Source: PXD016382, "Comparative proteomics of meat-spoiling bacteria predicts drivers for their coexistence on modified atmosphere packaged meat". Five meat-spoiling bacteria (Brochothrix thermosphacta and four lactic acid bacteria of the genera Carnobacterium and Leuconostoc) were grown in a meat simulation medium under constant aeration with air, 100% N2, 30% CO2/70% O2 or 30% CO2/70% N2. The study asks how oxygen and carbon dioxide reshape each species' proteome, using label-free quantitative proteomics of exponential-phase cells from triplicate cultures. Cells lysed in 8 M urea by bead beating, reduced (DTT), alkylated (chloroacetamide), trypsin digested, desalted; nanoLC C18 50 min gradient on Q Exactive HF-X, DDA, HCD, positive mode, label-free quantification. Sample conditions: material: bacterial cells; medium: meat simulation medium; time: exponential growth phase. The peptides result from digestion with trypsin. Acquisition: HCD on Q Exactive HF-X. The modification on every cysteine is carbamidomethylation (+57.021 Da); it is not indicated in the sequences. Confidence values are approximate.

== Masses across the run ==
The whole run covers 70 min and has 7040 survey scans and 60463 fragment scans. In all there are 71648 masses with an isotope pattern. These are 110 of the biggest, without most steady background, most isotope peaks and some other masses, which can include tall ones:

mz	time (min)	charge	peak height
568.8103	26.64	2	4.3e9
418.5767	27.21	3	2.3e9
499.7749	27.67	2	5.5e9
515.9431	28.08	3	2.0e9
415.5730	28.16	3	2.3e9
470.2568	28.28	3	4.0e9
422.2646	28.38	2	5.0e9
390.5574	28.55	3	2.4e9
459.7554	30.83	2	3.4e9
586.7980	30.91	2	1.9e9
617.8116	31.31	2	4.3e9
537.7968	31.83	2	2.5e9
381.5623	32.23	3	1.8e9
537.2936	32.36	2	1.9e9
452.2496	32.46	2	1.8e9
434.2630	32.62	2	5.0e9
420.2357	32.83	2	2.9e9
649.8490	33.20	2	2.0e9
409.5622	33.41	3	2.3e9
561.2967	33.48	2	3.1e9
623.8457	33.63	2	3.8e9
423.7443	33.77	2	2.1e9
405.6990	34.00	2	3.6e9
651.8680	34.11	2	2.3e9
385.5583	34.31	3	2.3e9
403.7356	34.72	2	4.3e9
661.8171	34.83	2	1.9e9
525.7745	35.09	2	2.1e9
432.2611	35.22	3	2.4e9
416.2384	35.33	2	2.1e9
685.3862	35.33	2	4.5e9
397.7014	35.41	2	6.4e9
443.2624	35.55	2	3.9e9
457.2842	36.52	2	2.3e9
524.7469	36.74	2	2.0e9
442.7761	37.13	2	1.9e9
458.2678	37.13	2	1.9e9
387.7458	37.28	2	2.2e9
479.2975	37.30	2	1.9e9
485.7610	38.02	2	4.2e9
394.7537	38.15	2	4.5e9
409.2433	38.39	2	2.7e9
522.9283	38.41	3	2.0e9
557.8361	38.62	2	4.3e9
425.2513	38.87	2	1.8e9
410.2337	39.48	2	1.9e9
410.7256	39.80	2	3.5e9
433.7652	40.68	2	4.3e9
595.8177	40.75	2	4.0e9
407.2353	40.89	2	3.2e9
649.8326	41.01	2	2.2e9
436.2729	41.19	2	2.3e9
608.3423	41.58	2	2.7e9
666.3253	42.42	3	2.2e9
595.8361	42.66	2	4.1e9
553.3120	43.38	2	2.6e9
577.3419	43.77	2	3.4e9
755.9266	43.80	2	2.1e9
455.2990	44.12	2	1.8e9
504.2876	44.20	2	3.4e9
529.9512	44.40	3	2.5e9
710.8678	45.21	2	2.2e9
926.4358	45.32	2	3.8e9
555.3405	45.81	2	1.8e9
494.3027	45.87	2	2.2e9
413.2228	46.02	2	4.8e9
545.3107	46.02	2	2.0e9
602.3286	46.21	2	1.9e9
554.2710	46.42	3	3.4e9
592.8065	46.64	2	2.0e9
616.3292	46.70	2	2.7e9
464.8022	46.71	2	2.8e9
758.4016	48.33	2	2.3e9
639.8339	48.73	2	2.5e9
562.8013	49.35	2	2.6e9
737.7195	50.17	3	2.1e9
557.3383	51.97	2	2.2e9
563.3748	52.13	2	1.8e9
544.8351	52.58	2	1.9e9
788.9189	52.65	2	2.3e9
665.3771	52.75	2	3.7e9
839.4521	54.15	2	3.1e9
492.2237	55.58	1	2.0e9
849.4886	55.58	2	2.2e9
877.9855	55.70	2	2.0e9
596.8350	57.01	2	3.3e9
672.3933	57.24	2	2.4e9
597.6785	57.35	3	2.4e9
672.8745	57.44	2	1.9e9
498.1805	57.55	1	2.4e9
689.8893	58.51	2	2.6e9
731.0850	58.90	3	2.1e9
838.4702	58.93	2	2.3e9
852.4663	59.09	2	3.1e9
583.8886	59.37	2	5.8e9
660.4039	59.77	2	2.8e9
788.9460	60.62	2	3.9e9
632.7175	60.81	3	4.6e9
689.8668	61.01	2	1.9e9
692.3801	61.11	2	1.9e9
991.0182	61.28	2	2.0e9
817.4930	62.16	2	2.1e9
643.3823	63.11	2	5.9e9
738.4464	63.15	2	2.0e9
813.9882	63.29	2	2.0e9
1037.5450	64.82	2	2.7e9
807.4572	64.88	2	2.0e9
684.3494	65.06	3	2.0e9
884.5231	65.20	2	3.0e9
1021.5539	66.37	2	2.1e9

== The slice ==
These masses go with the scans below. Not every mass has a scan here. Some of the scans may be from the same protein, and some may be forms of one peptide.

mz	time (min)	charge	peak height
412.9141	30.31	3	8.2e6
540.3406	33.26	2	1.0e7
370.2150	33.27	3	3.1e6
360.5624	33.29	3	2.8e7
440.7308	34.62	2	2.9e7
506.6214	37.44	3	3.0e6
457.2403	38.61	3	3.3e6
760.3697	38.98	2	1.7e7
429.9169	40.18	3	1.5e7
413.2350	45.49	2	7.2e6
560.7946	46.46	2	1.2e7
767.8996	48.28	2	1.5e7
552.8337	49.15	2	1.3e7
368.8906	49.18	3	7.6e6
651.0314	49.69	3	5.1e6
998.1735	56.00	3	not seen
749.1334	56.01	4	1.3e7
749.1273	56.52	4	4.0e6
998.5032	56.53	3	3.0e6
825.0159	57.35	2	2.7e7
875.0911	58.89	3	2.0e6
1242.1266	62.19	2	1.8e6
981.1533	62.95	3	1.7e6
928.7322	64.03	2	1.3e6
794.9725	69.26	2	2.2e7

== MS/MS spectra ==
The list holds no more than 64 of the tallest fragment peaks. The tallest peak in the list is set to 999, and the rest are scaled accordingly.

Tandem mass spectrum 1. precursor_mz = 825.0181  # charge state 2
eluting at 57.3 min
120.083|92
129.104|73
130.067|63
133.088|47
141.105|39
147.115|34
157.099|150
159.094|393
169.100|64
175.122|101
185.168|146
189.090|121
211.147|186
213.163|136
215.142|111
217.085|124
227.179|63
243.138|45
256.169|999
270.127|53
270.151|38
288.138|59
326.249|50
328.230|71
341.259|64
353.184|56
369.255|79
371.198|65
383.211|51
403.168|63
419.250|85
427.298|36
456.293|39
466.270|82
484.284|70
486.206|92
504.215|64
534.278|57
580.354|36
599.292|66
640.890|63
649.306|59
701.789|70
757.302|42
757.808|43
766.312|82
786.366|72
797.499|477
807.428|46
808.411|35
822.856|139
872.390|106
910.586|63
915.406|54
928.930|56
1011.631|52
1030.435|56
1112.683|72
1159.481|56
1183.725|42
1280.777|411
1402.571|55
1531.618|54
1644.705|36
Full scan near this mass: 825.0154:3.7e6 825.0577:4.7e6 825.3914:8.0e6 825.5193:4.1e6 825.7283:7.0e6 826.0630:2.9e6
Candidates, best first:
#1 GVVLPATTIPLQLQAK: 0.99
Fragment assignments:
129.104: a2
147.115: y1
157.099: b2
256.169: b3
270.151: internal PAT
341.259: a4
369.255: b4
371.198: internal PATT
484.284: internal PATTI
580.354: internal PLQLQ
640.890: y12++
797.499: y7
910.586: y8
1011.631: y9
1112.683: y10
1183.725: y11
1280.777: y12
Probably co-isolated: SEWTLLVIENEEDEHDDLMR (3+, m/z 825.06): y1 175.122, b2 217.085, b3 403.168, y3 419.250, b4 504.215, y4 534.278, y5 649.306, y6 786.366, y7 915.406, y8 1030.435, y9 1159.481, y11 1402.571, y12 1531.618, y13 1644.705

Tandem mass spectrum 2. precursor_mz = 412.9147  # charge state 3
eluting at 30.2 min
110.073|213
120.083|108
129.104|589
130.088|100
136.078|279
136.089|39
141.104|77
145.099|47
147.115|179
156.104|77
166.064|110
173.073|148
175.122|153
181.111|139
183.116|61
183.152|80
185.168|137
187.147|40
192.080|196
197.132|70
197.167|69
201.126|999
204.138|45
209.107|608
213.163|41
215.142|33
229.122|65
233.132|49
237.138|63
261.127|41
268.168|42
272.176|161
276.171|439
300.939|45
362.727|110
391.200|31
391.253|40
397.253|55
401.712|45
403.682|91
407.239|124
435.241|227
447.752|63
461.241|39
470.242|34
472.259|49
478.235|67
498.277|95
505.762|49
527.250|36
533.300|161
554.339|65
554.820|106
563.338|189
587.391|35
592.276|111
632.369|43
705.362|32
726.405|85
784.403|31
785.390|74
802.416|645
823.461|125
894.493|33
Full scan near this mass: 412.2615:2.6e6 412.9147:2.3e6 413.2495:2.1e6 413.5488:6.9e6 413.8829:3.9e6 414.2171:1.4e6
Candidates, best first:
#1 KITAPYKYPR: 0.99
Fragment assignments:
136.078: immonium Y
175.122: y1
272.176: y2
397.253: b4-NH3
407.239: p-NH3+++
435.241: y3
447.752: y7++
498.277: y8++
554.820: y9++
563.338: y4
726.405: y5
823.461: y6
894.493: y7
Probably co-isolated: DIAHPINSDTR (3+, m/z 413.55): b2 229.122, y2 276.171, y3 391.200, y4 478.235, y5 592.276, y6 705.362, y7 802.416

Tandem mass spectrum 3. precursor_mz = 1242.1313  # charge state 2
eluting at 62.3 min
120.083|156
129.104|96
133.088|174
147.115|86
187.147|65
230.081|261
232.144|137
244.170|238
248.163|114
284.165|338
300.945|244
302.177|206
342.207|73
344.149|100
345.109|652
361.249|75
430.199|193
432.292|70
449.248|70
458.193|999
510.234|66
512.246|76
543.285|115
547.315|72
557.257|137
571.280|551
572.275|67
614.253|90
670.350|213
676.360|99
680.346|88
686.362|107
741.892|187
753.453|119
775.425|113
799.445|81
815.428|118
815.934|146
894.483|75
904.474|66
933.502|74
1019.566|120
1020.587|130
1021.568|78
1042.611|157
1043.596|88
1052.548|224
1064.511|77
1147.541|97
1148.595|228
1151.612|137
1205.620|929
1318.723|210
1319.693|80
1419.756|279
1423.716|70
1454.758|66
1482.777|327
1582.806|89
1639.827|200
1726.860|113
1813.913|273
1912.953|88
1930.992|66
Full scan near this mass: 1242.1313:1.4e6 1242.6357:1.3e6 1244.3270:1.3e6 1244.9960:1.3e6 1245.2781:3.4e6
Candidates, best first:
#1 NDDIIVSSGYTIGPFEVEDALTK: 0.99
Fragment assignments:
120.083: immonium F
129.104: y1-H2O
147.115: y1
230.081: b2
248.163: y2
342.207: internal DII
344.149: internal DDI
345.109: b3
361.249: y3
430.199: a4
458.193: b4
543.285: a5
547.315: y5
571.280: b5
670.350: b6
676.360: y6
775.425: y7
904.474: y8
1064.511: b10
1147.541: b11-H2O
1148.595: y10
1205.620: y11
1419.756: y13
1582.806: y14
1639.827: y15
1726.860: y16
1813.913: y17

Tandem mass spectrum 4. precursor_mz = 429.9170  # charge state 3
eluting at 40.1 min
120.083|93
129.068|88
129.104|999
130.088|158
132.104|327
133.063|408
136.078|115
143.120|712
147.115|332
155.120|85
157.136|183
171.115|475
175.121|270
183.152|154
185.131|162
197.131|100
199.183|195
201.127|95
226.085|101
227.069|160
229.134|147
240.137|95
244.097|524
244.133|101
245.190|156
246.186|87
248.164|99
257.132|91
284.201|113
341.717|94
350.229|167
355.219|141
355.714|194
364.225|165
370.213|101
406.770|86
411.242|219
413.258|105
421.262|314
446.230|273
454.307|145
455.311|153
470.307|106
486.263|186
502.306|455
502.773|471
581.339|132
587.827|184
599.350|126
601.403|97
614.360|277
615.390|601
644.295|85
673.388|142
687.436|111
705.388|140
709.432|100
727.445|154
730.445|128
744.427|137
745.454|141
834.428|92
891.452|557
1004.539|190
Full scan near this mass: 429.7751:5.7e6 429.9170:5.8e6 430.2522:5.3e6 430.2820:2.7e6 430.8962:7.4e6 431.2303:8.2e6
Candidates, best first:
#1 IGILGEDDKVTK: 0.99
Fragment assignments:
129.104: y1-H2O
130.088: y1-NH3
143.120: a2
147.115: y1
171.115: b2
248.164: y2
284.201: b3
446.230: y8++
454.307: b5
502.773: y9++
587.827: y11++
705.388: y6
834.428: y7
891.452: y8
1004.539: y9
Probably co-isolated: KELDKLI (2+, m/z 429.78): y1 132.104, y2 245.190, b4 486.263, y5 601.403, b5 614.360, b6 727.445, y6 730.445

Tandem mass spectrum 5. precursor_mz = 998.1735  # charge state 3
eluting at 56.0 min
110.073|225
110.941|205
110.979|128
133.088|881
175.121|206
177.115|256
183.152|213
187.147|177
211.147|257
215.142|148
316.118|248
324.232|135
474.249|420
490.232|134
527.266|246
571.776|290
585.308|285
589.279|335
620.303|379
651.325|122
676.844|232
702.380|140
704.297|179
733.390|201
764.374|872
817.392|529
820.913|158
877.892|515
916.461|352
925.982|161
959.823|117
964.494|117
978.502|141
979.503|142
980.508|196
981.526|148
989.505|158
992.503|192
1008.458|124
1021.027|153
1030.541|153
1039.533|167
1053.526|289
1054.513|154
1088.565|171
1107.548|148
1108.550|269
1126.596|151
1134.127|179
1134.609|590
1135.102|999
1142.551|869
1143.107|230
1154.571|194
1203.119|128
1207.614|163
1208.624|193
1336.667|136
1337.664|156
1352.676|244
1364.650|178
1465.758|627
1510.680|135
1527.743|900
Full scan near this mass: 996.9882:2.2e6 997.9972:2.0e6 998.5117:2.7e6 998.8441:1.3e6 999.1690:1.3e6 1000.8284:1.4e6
Candidates, best first:
#1 DAEIRPGSMGQPLLPEFTHVIDDNGQR: 0.99
Fragment assignments:
110.073: immonium H
175.121: y1
183.152: internal PL-CO
211.147: internal PL
316.118: b3
324.232: internal PLL
474.249: y4
527.266: y9++
571.776: b11++
585.308: b5
589.279: y5
620.303: b12++
651.325: y11++
676.844: b13++
733.390: b14++
764.374: y13++
817.392: y7
820.913: y14++
916.461: y8
925.982: y16++
959.823: y26+++
992.503: p-NH3+++
1053.526: y9
1088.565: b20++
1142.551: b11
1154.571: y10
1336.667: b25-H2O++
1352.676: b13
1465.758: b14
1527.743: y13

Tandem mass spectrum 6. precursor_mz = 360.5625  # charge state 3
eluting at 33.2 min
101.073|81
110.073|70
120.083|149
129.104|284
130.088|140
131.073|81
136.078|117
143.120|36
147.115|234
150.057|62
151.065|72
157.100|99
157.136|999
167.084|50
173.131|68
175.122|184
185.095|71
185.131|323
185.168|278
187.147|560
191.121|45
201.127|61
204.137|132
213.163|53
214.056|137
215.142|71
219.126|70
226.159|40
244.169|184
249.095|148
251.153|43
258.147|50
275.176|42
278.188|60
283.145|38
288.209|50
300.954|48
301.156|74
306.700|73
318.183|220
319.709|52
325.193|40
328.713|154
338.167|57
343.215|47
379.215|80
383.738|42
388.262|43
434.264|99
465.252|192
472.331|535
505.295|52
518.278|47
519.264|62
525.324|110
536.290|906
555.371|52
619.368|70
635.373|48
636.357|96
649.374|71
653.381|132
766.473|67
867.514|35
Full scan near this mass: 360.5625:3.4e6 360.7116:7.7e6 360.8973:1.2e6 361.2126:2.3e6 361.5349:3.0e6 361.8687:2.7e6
Candidates, best first:
#1 IVTIQHLQK: 0.99
Fragment assignments:
101.073: immonium Q
110.073: immonium H
129.104: y1-H2O
130.088: y1-NH3
147.115: y1
185.168: a2
213.163: b2
258.147: y2-NH3
275.176: y2
383.738: y6++
388.262: y3
434.264: y7++
525.324: y4
636.357: y5-NH3
653.381: y5
766.473: y6
867.514: y7

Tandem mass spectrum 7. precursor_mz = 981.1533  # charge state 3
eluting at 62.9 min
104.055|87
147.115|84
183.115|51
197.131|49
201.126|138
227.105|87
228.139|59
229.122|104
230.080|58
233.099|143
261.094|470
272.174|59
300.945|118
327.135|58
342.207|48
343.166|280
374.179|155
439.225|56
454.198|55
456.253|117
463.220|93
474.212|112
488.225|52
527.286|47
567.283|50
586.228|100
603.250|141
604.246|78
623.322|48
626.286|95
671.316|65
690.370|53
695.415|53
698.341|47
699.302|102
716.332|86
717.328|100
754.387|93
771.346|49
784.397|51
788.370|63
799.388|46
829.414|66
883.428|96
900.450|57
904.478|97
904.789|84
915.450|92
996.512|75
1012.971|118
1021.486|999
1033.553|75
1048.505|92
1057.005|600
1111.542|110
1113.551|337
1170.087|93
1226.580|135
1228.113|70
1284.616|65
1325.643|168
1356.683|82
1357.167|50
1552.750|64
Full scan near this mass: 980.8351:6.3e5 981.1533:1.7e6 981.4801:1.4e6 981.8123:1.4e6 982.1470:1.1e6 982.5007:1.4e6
Candidates, best first:
#1 MELNDLLAPDNYNIVDDIEKYNSDK: 0.90
Fragment assignments:
104.055: immonium M
147.115: y1
201.126: internal DL-CO
228.139: internal LN
229.122: internal DL
230.080: internal ND
233.099: a2
261.094: b2
327.135: internal PDN
342.207: internal DLL
343.166: internal LND
374.179: b3
456.253: internal LNDL
463.220: y4
488.225: b4
586.228: b5-NH3
603.250: b5
604.246: internal PDNYN
626.286: y5
699.302: b6-NH3
716.332: b6
717.328: internal PDNYNI
754.387: y6
829.414: b7
883.428: y7
900.450: b8
915.450: y15++
996.512: y8
1012.971: y17-NH3++
1021.486: y17++
1057.005: y18++
1111.542: y9
1113.551: y19++
1170.087: y20++
1226.580: b11
1284.616: y22++
1325.643: y11
1552.750: y13

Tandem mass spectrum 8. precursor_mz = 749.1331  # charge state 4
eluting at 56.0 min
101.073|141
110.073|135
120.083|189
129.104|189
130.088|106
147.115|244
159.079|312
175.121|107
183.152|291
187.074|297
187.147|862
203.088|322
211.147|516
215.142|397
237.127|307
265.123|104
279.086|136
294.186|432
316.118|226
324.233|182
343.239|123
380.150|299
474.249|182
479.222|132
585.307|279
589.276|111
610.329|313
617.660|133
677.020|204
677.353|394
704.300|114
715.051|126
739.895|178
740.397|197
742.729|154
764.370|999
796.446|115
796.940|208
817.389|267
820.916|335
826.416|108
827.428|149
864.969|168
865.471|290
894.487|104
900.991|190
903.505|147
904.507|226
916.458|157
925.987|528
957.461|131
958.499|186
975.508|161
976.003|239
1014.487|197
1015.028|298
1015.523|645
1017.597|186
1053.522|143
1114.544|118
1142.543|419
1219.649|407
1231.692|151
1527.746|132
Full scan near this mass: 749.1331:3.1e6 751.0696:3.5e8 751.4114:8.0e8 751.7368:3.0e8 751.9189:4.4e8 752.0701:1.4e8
Candidates, best first:
#1 DAEIRPGSMGQPLLPEFTHVIDDNGQR via the M+1 peak: 0.99
Fragment assignments:
101.073: immonium Q
110.073: immonium H
120.083: immonium F
159.079: a2
175.121: y1
187.074: b2
316.118: b3
324.233: internal PLL
474.249: y4
585.307: b5
589.276: y5
617.660: y16+++
704.300: y6
764.370: y13++
817.389: y7
820.916: y14++
826.416: b8
916.458: y8
925.987: y16++
957.461: b9
1014.487: b10
1053.522: y9
1114.544: a11
1142.543: b11
1527.746: y13

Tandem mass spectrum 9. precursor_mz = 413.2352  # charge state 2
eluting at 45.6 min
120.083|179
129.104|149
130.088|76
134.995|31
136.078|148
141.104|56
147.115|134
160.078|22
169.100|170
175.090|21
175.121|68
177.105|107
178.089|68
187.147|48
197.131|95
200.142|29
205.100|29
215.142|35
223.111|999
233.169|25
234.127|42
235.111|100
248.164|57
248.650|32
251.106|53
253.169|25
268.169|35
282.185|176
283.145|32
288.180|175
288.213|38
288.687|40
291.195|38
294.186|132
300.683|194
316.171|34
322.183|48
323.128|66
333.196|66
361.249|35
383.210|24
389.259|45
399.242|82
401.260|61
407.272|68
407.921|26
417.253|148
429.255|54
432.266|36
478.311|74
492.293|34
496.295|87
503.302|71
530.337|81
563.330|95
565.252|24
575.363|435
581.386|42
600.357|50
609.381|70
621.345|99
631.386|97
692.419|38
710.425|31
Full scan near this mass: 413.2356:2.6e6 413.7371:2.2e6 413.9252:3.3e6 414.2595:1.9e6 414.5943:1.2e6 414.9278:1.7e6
Candidates, best first:
#1 SYPALFK: 0.95
Fragment assignments:
120.083: immonium F
129.104: y1-H2O
130.088: y1-NH3
136.078: immonium Y
141.104: internal PA-CO
147.115: y1
169.100: internal PA
223.111: a2
251.106: b2
282.185: internal PAL
294.186: y2
389.259: y3-H2O
407.272: y3
429.255: internal PALF
478.311: y4
575.363: y5
Probably co-isolated: LREPLTIEIR (3+, m/z 413.92): y1 175.121, b3 399.242, y3 417.253, b4 496.295, y4 530.337, b5 609.381, y5 631.386, b6 710.425

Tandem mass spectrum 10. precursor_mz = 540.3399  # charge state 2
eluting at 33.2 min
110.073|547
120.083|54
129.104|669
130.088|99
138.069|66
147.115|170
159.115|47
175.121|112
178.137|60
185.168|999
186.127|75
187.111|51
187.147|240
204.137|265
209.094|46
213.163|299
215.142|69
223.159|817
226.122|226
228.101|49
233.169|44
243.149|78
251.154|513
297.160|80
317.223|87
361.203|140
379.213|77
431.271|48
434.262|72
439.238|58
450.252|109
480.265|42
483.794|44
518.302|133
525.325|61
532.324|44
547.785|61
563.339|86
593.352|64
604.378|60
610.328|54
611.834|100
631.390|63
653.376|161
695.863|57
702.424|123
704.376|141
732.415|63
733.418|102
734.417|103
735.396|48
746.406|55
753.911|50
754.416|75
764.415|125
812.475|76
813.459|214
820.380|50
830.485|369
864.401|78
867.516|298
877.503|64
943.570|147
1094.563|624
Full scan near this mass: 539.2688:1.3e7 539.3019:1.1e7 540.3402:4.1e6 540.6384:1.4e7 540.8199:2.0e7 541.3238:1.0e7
The same neutral mass as scan 6, at another charge and at about the same time. Shared peaks include scan 6's b2, y1, y4, y5, y7 and y7++.
Candidates, best first:
#1 IVTIQHLQK: 0.98
Fragment assignments:
110.073: immonium H
129.104: y1-H2O
130.088: y1-NH3
147.115: y1
185.168: a2
213.163: b2
434.262: y7++
480.265: internal TIQH
483.794: y8++
525.325: y4
653.376: y5
867.516: y7
Probably co-isolated: HIQAISNLGK (2+, m/z 540.82): y2 204.137, b2 251.154, y3 317.223, b3 379.213, b4 450.252, y5 518.302, b5 563.339, y6 631.390, y7 702.424, b7 764.415, y8 830.485, b8 877.503, y9 943.570

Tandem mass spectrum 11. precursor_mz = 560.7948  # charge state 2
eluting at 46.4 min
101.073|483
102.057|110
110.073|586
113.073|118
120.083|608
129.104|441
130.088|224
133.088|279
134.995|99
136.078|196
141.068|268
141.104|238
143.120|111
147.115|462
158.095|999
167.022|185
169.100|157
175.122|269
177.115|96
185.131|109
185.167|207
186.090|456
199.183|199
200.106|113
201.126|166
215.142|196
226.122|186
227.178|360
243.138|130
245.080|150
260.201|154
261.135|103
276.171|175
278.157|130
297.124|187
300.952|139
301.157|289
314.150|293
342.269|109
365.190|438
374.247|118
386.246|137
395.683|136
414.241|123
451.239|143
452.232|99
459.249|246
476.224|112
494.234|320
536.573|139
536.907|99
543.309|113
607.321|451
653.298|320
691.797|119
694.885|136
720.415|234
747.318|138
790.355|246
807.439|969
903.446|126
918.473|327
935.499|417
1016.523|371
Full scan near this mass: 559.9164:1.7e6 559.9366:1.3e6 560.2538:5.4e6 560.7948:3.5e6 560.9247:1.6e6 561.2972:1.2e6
Candidates, best first:
#1 NAQSLLESMK: 0.99
Fragment assignments:
101.073: immonium Q
102.057: immonium E
129.104: y1-H2O
130.088: y1-NH3
147.115: y1
158.095: a2
186.090: b2
278.157: y2
297.124: b3-NH3
314.150: b3
365.190: y3
459.249: y8-H2O++
476.224: y4-H2O
494.234: y4
607.321: y5
807.439: y7
918.473: y8-NH3
935.499: y8

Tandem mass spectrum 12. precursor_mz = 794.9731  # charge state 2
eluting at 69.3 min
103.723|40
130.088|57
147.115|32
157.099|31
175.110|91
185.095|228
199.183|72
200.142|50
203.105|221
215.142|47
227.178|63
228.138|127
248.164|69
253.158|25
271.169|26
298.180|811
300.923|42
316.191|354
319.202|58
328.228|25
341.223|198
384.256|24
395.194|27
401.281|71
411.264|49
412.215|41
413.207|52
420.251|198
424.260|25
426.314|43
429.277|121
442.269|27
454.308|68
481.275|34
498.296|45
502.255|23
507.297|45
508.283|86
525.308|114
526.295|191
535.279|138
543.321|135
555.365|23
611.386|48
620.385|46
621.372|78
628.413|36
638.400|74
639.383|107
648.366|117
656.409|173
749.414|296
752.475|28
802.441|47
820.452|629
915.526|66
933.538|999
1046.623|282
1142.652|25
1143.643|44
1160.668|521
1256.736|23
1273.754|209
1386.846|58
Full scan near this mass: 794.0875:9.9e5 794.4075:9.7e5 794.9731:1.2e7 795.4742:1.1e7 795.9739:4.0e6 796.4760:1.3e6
Candidates, best first:
#1 TTLLNILATLDTATK: 0.99
Fragment assignments:
130.088: y1-NH3
147.115: y1
175.110: a2
185.095: b2-H2O
199.183: internal LL-CO
200.142: internal LN-CO
203.105: b2
215.142: internal TL
227.178: internal LL
228.138: internal LN
248.164: y2
298.180: b3-H2O
316.191: b3
319.202: y3
328.228: internal TLL
341.223: internal LLN
401.281: a4
411.264: b4-H2O
420.251: y4
429.277: b4
442.269: internal TLLN
454.308: internal LLNI
525.308: b5-H2O
526.295: b5-NH3
535.279: y5
543.321: b5
628.413: a6
638.400: b6-H2O
639.383: b6-NH3
648.366: y6
656.409: b6
749.414: y7
802.441: y8-H2O
820.452: y8
915.526: y9-H2O
933.538: y9
1046.623: y10
1142.652: y11-H2O
1143.643: y11-NH3
1160.668: y11
1256.736: y12-NH3
1273.754: y12
1386.846: y13

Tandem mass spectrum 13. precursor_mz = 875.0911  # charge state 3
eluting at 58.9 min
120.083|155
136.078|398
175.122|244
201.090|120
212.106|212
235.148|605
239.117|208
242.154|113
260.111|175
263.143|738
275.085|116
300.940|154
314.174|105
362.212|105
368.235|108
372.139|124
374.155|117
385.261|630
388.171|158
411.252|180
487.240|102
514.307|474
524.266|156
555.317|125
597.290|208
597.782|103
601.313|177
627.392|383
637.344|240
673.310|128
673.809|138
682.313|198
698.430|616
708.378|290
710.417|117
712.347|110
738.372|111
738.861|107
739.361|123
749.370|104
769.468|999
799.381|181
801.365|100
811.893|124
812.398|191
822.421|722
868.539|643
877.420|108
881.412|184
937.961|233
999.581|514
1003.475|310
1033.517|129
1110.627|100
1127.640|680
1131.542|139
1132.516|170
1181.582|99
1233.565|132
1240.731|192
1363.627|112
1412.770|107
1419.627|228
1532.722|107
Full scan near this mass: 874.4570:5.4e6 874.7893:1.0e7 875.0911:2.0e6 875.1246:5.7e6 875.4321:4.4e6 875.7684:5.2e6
Candidates, best first:
#1 VYVCNILTQLGETEGFSDADHVR: 0.90
Fragment assignments:
120.083: immonium F
136.078: immonium Y
175.122: y1
235.148: a2
263.143: b2
362.212: b3
374.155: internal VCN
388.171: internal CNI
411.252: y3
487.240: internal VCNI
712.347: y6
749.370: b6
799.381: y7
881.412: y16++
937.961: y17++
1003.475: y9
1131.542: y20++
1132.516: y10
1233.565: y11
1419.627: y13
1532.722: y14

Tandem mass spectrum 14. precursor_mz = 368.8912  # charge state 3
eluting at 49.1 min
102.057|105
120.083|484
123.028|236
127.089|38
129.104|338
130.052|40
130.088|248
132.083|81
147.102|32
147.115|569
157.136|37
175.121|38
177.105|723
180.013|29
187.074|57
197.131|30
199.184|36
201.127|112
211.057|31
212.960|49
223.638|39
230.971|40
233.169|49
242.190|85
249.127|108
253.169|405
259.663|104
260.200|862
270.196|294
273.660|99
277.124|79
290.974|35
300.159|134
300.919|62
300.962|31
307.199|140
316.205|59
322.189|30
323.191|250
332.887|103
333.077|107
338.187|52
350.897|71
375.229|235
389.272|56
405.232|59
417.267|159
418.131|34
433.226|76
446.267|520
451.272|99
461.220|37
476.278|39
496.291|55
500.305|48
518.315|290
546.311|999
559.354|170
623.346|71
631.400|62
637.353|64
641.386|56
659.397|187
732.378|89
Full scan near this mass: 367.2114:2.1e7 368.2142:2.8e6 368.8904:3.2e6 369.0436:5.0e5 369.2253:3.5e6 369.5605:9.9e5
Candidates, best first:
#1 LRFELADIK: 0.99
Fragment assignments:
102.057: immonium E
120.083: immonium F
127.089: b2-NH3++
129.104: y1-H2O
130.088: y1-NH3
147.115: y1
187.074: internal AD
223.638: y4++
242.190: y2-H2O
249.127: internal FE-CO
253.169: b2-NH3
260.200: y2
270.196: b2
273.660: b4++
277.124: internal FE
300.159: internal LAD
375.229: y3
389.272: a3
417.267: b3
433.226: internal RFE
446.267: y4
496.291: y8++
518.315: a4
546.311: b4
559.354: y5
631.400: a5
641.386: b5-H2O
659.397: b5

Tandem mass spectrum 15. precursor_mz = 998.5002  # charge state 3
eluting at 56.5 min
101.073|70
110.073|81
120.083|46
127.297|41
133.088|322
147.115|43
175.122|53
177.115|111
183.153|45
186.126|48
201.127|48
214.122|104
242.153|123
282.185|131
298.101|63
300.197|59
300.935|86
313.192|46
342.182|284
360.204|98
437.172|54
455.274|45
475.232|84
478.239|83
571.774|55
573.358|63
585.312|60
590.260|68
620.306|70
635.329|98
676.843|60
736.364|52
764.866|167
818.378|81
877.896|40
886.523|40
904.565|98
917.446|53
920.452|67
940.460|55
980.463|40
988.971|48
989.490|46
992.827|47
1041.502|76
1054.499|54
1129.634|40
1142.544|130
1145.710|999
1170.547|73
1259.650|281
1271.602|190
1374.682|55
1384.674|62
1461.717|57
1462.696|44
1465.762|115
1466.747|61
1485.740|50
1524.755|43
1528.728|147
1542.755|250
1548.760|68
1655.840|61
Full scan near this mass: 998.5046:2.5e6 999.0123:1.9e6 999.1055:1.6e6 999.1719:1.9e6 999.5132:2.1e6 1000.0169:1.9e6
Against scan 5, the neutral mass is about 0.98 Da heavier. Shared peaks include scan 5's b5, b11, b11++, b12++, b13++, b14 and y1. Moved by the same mass: scan 5's y4 to 475.232, y5 to 590.260, y7 to 818.378, y8 to 917.446, y9 to 1054.499.
Candidates, best first:
#1 DAEIRPGSMGQPLLPEFTHVIDDN[Deamidated]GQR: 0.90
Fragment assignments:
101.073: immonium Q
110.073: immonium H
120.083: immonium F
175.122: y1
360.204: y3
475.232: y4
571.774: b11++
585.312: b5
590.260: y5
620.306: b12++
676.843: b13++
764.866: y13++
818.378: y7
917.446: y8
992.827: p-NH3+++
1054.499: y9
1142.544: b11
1465.762: b14
1528.728: y13

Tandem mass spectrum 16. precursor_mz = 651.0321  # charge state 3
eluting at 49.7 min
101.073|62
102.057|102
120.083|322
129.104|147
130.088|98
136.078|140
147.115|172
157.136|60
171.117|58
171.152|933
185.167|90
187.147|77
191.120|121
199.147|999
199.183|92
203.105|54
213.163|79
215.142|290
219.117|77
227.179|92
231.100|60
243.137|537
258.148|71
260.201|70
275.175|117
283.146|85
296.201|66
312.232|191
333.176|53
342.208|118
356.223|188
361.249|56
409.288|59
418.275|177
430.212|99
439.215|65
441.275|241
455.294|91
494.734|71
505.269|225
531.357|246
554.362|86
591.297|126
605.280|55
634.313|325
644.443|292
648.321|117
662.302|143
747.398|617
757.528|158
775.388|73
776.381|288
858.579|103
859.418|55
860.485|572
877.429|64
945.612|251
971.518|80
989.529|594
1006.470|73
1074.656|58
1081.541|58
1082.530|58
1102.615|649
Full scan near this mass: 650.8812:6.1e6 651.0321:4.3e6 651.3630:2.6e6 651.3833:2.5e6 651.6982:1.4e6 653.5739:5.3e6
Candidates, best first:
#1 VRDGYGQTESTLIIGTLK: 0.99
Fragment assignments:
101.073: immonium Q
102.057: immonium E
120.083: b2-NH3++
129.104: y1-H2O
130.088: y1-NH3
136.078: immonium Y
147.115: y1
260.201: y2
361.249: y3
418.275: y4
430.212: b8-H2O++
439.215: b8++
494.734: b9-H2O++
531.357: y5
591.297: b5
644.443: y6
648.321: b6
757.528: y7
776.381: b7
858.579: y8
859.418: b8-H2O
877.429: b8
945.612: y9
1006.470: b9
1074.656: y10
Probably co-isolated: VVIEIIETEQK (2+, m/z 650.88): b2 199.147, y2 275.175, b3 312.232, b4 441.275, y4 505.269, b5 554.362, y5 634.313, y6 747.398, y7 860.485, y8 989.529, y9 1102.615

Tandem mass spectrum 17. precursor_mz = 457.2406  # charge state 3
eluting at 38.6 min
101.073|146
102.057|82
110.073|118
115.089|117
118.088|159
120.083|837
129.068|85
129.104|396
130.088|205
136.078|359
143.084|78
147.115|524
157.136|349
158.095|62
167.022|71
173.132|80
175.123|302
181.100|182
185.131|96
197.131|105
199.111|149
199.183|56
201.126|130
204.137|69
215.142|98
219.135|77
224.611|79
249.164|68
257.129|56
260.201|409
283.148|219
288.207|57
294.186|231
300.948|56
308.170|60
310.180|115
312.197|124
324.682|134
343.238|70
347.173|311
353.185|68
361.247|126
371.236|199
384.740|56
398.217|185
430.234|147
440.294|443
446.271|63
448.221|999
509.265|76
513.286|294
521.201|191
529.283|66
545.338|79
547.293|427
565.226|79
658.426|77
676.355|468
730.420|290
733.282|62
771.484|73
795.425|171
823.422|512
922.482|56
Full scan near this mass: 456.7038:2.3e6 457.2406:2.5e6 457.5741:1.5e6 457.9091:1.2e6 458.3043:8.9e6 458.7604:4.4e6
Candidates, best first:
#1 AIRGDYFVTGDR: 0.90
Fragment assignments:
120.083: immonium F
136.078: immonium Y
157.136: a2
158.095: y1-NH3
175.123: y1
185.131: b2
224.611: y4++
347.173: y3
448.221: y4
513.286: b5
529.283: y5-H2O
547.293: y5
676.355: b6
795.425: a7
823.422: b7
922.482: b8

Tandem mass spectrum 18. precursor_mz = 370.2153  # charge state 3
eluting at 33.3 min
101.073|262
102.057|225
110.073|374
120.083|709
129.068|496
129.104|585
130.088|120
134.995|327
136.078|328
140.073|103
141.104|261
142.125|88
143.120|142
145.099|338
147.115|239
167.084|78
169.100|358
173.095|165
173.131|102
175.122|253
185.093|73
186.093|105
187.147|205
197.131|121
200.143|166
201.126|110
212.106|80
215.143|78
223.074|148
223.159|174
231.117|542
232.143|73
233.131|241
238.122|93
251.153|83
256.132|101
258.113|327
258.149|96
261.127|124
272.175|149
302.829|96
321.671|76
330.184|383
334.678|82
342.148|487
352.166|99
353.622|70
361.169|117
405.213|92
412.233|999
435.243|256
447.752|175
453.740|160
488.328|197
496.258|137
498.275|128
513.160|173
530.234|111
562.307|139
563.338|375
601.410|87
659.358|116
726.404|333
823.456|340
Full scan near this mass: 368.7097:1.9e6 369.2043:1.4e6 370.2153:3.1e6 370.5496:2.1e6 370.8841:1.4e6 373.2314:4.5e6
Compared with scan 2, this peptide measures about 128.10 Da lighter. Shared peaks include scan 2's y1, y2, y3, y4, y5, y6, y7++ and y8++.
Candidates, best first:
#1 ITAPYKYPR: 0.99
Fragment assignments:
136.078: immonium Y
175.122: y1
187.147: a2
197.131: b2-H2O
215.143: b2
272.175: y2
412.233: y6++
435.243: y3
447.752: y7++
498.275: y8++
563.338: y4
726.404: y5
823.456: y6

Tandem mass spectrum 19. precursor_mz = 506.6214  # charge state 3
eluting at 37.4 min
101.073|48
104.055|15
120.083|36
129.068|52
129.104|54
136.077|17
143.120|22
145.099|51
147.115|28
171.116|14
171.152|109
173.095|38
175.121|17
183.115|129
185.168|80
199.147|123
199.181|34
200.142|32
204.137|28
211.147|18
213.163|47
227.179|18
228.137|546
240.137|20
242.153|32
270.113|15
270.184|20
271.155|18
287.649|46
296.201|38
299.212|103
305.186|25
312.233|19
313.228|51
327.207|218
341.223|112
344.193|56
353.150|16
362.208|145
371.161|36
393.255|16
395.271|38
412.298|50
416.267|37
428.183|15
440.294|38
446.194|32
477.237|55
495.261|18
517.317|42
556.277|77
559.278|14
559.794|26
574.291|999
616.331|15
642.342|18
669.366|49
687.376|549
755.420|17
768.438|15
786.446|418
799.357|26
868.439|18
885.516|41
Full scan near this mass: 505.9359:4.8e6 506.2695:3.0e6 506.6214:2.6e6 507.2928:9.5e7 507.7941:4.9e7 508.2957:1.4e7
Candidates, best first:
#1 TALILEKDNGDVTK via the M+1 peak: 0.25
Fragment assignments:
145.099: a2
147.115: y1
173.095: b2
559.794: y10++
616.331: y11++

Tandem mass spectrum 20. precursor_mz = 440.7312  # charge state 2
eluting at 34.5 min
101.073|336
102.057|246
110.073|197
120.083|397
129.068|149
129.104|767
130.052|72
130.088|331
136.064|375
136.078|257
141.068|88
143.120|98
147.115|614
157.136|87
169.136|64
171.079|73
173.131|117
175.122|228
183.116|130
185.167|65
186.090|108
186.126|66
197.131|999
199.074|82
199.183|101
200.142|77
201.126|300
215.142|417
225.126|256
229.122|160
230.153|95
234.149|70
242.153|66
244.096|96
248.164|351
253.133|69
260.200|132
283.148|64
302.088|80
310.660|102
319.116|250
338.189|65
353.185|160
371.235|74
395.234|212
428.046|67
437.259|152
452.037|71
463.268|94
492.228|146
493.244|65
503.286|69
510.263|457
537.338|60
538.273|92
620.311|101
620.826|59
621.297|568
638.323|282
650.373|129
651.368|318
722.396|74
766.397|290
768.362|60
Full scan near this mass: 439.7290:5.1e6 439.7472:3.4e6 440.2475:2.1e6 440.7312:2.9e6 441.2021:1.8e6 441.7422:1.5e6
Candidates, best first:
#1 ELQDFTK: 0.99
Fragment assignments:
101.073: immonium Q
102.057: a1
120.083: immonium F
129.104: y1-H2O
130.088: y1-NH3
147.115: y1
215.142: a2
225.126: b2-H2O
230.153: y2-H2O
248.164: y2
310.660: y5-H2O++
353.185: b3-H2O
395.234: y3
510.263: y4
620.311: y5-H2O
621.297: y5-NH3
638.323: y5

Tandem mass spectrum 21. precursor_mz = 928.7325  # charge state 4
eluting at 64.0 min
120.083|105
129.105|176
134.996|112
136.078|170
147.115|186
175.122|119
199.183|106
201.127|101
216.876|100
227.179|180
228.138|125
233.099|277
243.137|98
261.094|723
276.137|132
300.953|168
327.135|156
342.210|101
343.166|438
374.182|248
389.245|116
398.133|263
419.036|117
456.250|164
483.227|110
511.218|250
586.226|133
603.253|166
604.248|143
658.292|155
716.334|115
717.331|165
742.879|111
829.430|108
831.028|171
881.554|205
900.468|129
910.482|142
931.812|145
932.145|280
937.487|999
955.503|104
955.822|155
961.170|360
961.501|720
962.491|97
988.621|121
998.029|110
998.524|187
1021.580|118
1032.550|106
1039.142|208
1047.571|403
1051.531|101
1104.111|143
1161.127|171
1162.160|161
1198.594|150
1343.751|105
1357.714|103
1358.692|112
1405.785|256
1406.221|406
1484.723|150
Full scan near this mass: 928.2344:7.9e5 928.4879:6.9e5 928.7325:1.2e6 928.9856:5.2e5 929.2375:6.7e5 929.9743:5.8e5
Candidates, best first:
#1 MELNDLLAPDN[Deamidated]YNIVDDIEKYNSDKTALILEK via the M+1 peak: 0.65
#2 MELNDLLAPDNYNIVDDIEKYNSDKTALILEK via the M+2 peak: 0.15
#3 MELNDLLAPDNYN[Deamidated]IVDDIEKYNSDKTALILEK via the M+1 peak: 0.10
The extra dalton could be deamidation or an isotope peak.
Fragment assignments for the first candidate:
129.105: y1-H2O
136.078: immonium Y
147.115: y1
233.099: a2
261.094: b2
342.210: internal DLL
343.166: internal LND
374.182: b3
389.245: y3
456.250: internal LNDL
586.226: b5-NH3
603.253: b5
716.334: b6
829.430: b7
900.468: b8
961.501: y25+++
998.029: y17++
998.524: y17++ 13C
1047.571: y18++
1104.111: y19++
1161.127: y20++
1406.221: y24++

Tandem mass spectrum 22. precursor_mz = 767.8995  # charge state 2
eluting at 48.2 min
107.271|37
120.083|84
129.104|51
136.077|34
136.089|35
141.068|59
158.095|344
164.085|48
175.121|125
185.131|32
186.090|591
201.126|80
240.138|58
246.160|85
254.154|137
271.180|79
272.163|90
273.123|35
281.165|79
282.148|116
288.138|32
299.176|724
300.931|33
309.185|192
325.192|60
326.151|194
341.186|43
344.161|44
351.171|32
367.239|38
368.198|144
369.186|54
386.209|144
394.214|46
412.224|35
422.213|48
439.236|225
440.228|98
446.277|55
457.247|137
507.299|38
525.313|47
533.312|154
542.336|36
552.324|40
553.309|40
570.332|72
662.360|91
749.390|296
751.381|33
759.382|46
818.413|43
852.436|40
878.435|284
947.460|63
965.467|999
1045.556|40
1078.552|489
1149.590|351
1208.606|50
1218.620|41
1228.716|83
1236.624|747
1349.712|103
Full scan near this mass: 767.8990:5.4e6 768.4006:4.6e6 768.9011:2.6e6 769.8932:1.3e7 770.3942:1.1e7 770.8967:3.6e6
Candidates, best first:
#1 NALSALSESESSIAR: 0.99
Fragment assignments:
158.095: a2
175.121: y1
185.131: internal AL
186.090: b2
201.126: internal LS
246.160: y2
254.154: internal ALS-H2O
271.180: a3
272.163: internal ALS
281.165: b3-H2O
282.148: b3-NH3
299.176: b3
368.198: b4-H2O
369.186: b4-NH3
386.209: b4
439.236: b5-H2O
446.277: y4
457.247: b5
533.312: y5
542.336: a6
552.324: b6-H2O
553.309: b6-NH3
570.332: b6
662.360: y6
749.390: y7
759.382: p-NH3++
878.435: y8
947.460: y9-H2O
965.467: y9
1078.552: y10
1149.590: y11
1218.620: y12-H2O
1236.624: y12
1349.712: y13

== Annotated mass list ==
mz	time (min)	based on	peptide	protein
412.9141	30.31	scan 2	KITAPYKYPR	Acyl--CoA ligase (A0A1D2KGC6)
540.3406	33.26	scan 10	IVTIQHLQK	yxdL
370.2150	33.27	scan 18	ITAPYKYPR	Acyl--CoA ligase (A0A1D2KGC6)
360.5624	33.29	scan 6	IVTIQHLQK	yxdL
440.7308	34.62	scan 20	ELQDFTK	Acyl--CoA ligase (A0A1D2KGC6)
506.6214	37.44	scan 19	TALILEKDNGDVTK via the M+1 peak (only a guess)	Acyl--CoA ligase (A0A1D2KGC6), if the peptide is right
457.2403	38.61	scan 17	AIRGDYFVTGDR	Acyl--CoA ligase (A0A1D2KGC6)
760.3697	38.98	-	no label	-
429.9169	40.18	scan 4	IGILGEDDKVTK	Phage tail protein (A0A1D2K9D6)
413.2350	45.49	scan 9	SYPALFK	Acyl--CoA ligase (A0A1D2KGC6)
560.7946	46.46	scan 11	NAQSLLESMK	yxdL
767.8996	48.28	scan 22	NALSALSESESSIAR	mgfK
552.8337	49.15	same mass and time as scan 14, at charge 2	LRFELADIK	Acyl--CoA ligase (A0A1D2KGC6)
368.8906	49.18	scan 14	LRFELADIK	Acyl--CoA ligase (A0A1D2KGC6)
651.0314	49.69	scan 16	VRDGYGQTESTLIIGTLK	Acyl--CoA ligase (A0A1D2KGC6)
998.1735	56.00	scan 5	DAEIRPGSMGQPLLPEFTHVIDDNGQR	Acyl--CoA ligase (A0A1D2KGC6)
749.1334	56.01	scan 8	DAEIRPGSMGQPLLPEFTHVIDDNGQR via the M+1 peak	Acyl--CoA ligase (A0A1D2KGC6)
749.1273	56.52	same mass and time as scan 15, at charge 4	DAEIRPGSMGQPLLPEFTHVIDDN[Deamidated]GQR	Acyl--CoA ligase (A0A1D2KGC6)
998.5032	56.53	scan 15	DAEIRPGSMGQPLLPEFTHVIDDN[Deamidated]GQR	Acyl--CoA ligase (A0A1D2KGC6)
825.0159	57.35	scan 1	GVVLPATTIPLQLQAK	mgfK
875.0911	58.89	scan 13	VYVCNILTQLGETEGFSDADHVR	mgfK
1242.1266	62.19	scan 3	NDDIIVSSGYTIGPFEVEDALTK	Acyl--CoA ligase (A0A1D2KGC6)
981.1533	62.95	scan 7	MELNDLLAPDNYNIVDDIEKYNSDK	Acyl--CoA ligase (A0A1D2KGC6)
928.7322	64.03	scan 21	MELNDLLAPDN[Deamidated]YNIVDDIEKYNSDKTALILEK via the M+1 peak (uncertain)	Acyl--CoA ligase (A0A1D2KGC6)
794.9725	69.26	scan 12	TTLLNILATLDTATK	yxdL

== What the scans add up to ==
- Scans 1, 13 and 22: 3 peptides of Gluconeogenesis factor (mgfK, A0A291KGG2). These scans cover residues 63-77, 124-139 and 217-239 of its 321 residues.
- Scans 2, 3, 5, 7, 8, 9, 14, 15, 16, 17, 18, 20 and 21: 11 peptides of Acyl--CoA ligase (CNY62_06000, A0A1D2KGC6). These scans cover residues 1-32, 105-113, 315-359, 373-379, 391-402, 417-439 and 479-495 of its 521 residues. Scan 19 may belong here too.
- Scans 6, 10, 11 and 12: 3 peptides of ABC transporter (ATP-binding protein) efflux of cationic peptides bacitracin ABC efflux transporter (yxdL, A0A1D2L950). These scans cover residues 5-13, 50-64 and 181-190 of its 252 residues.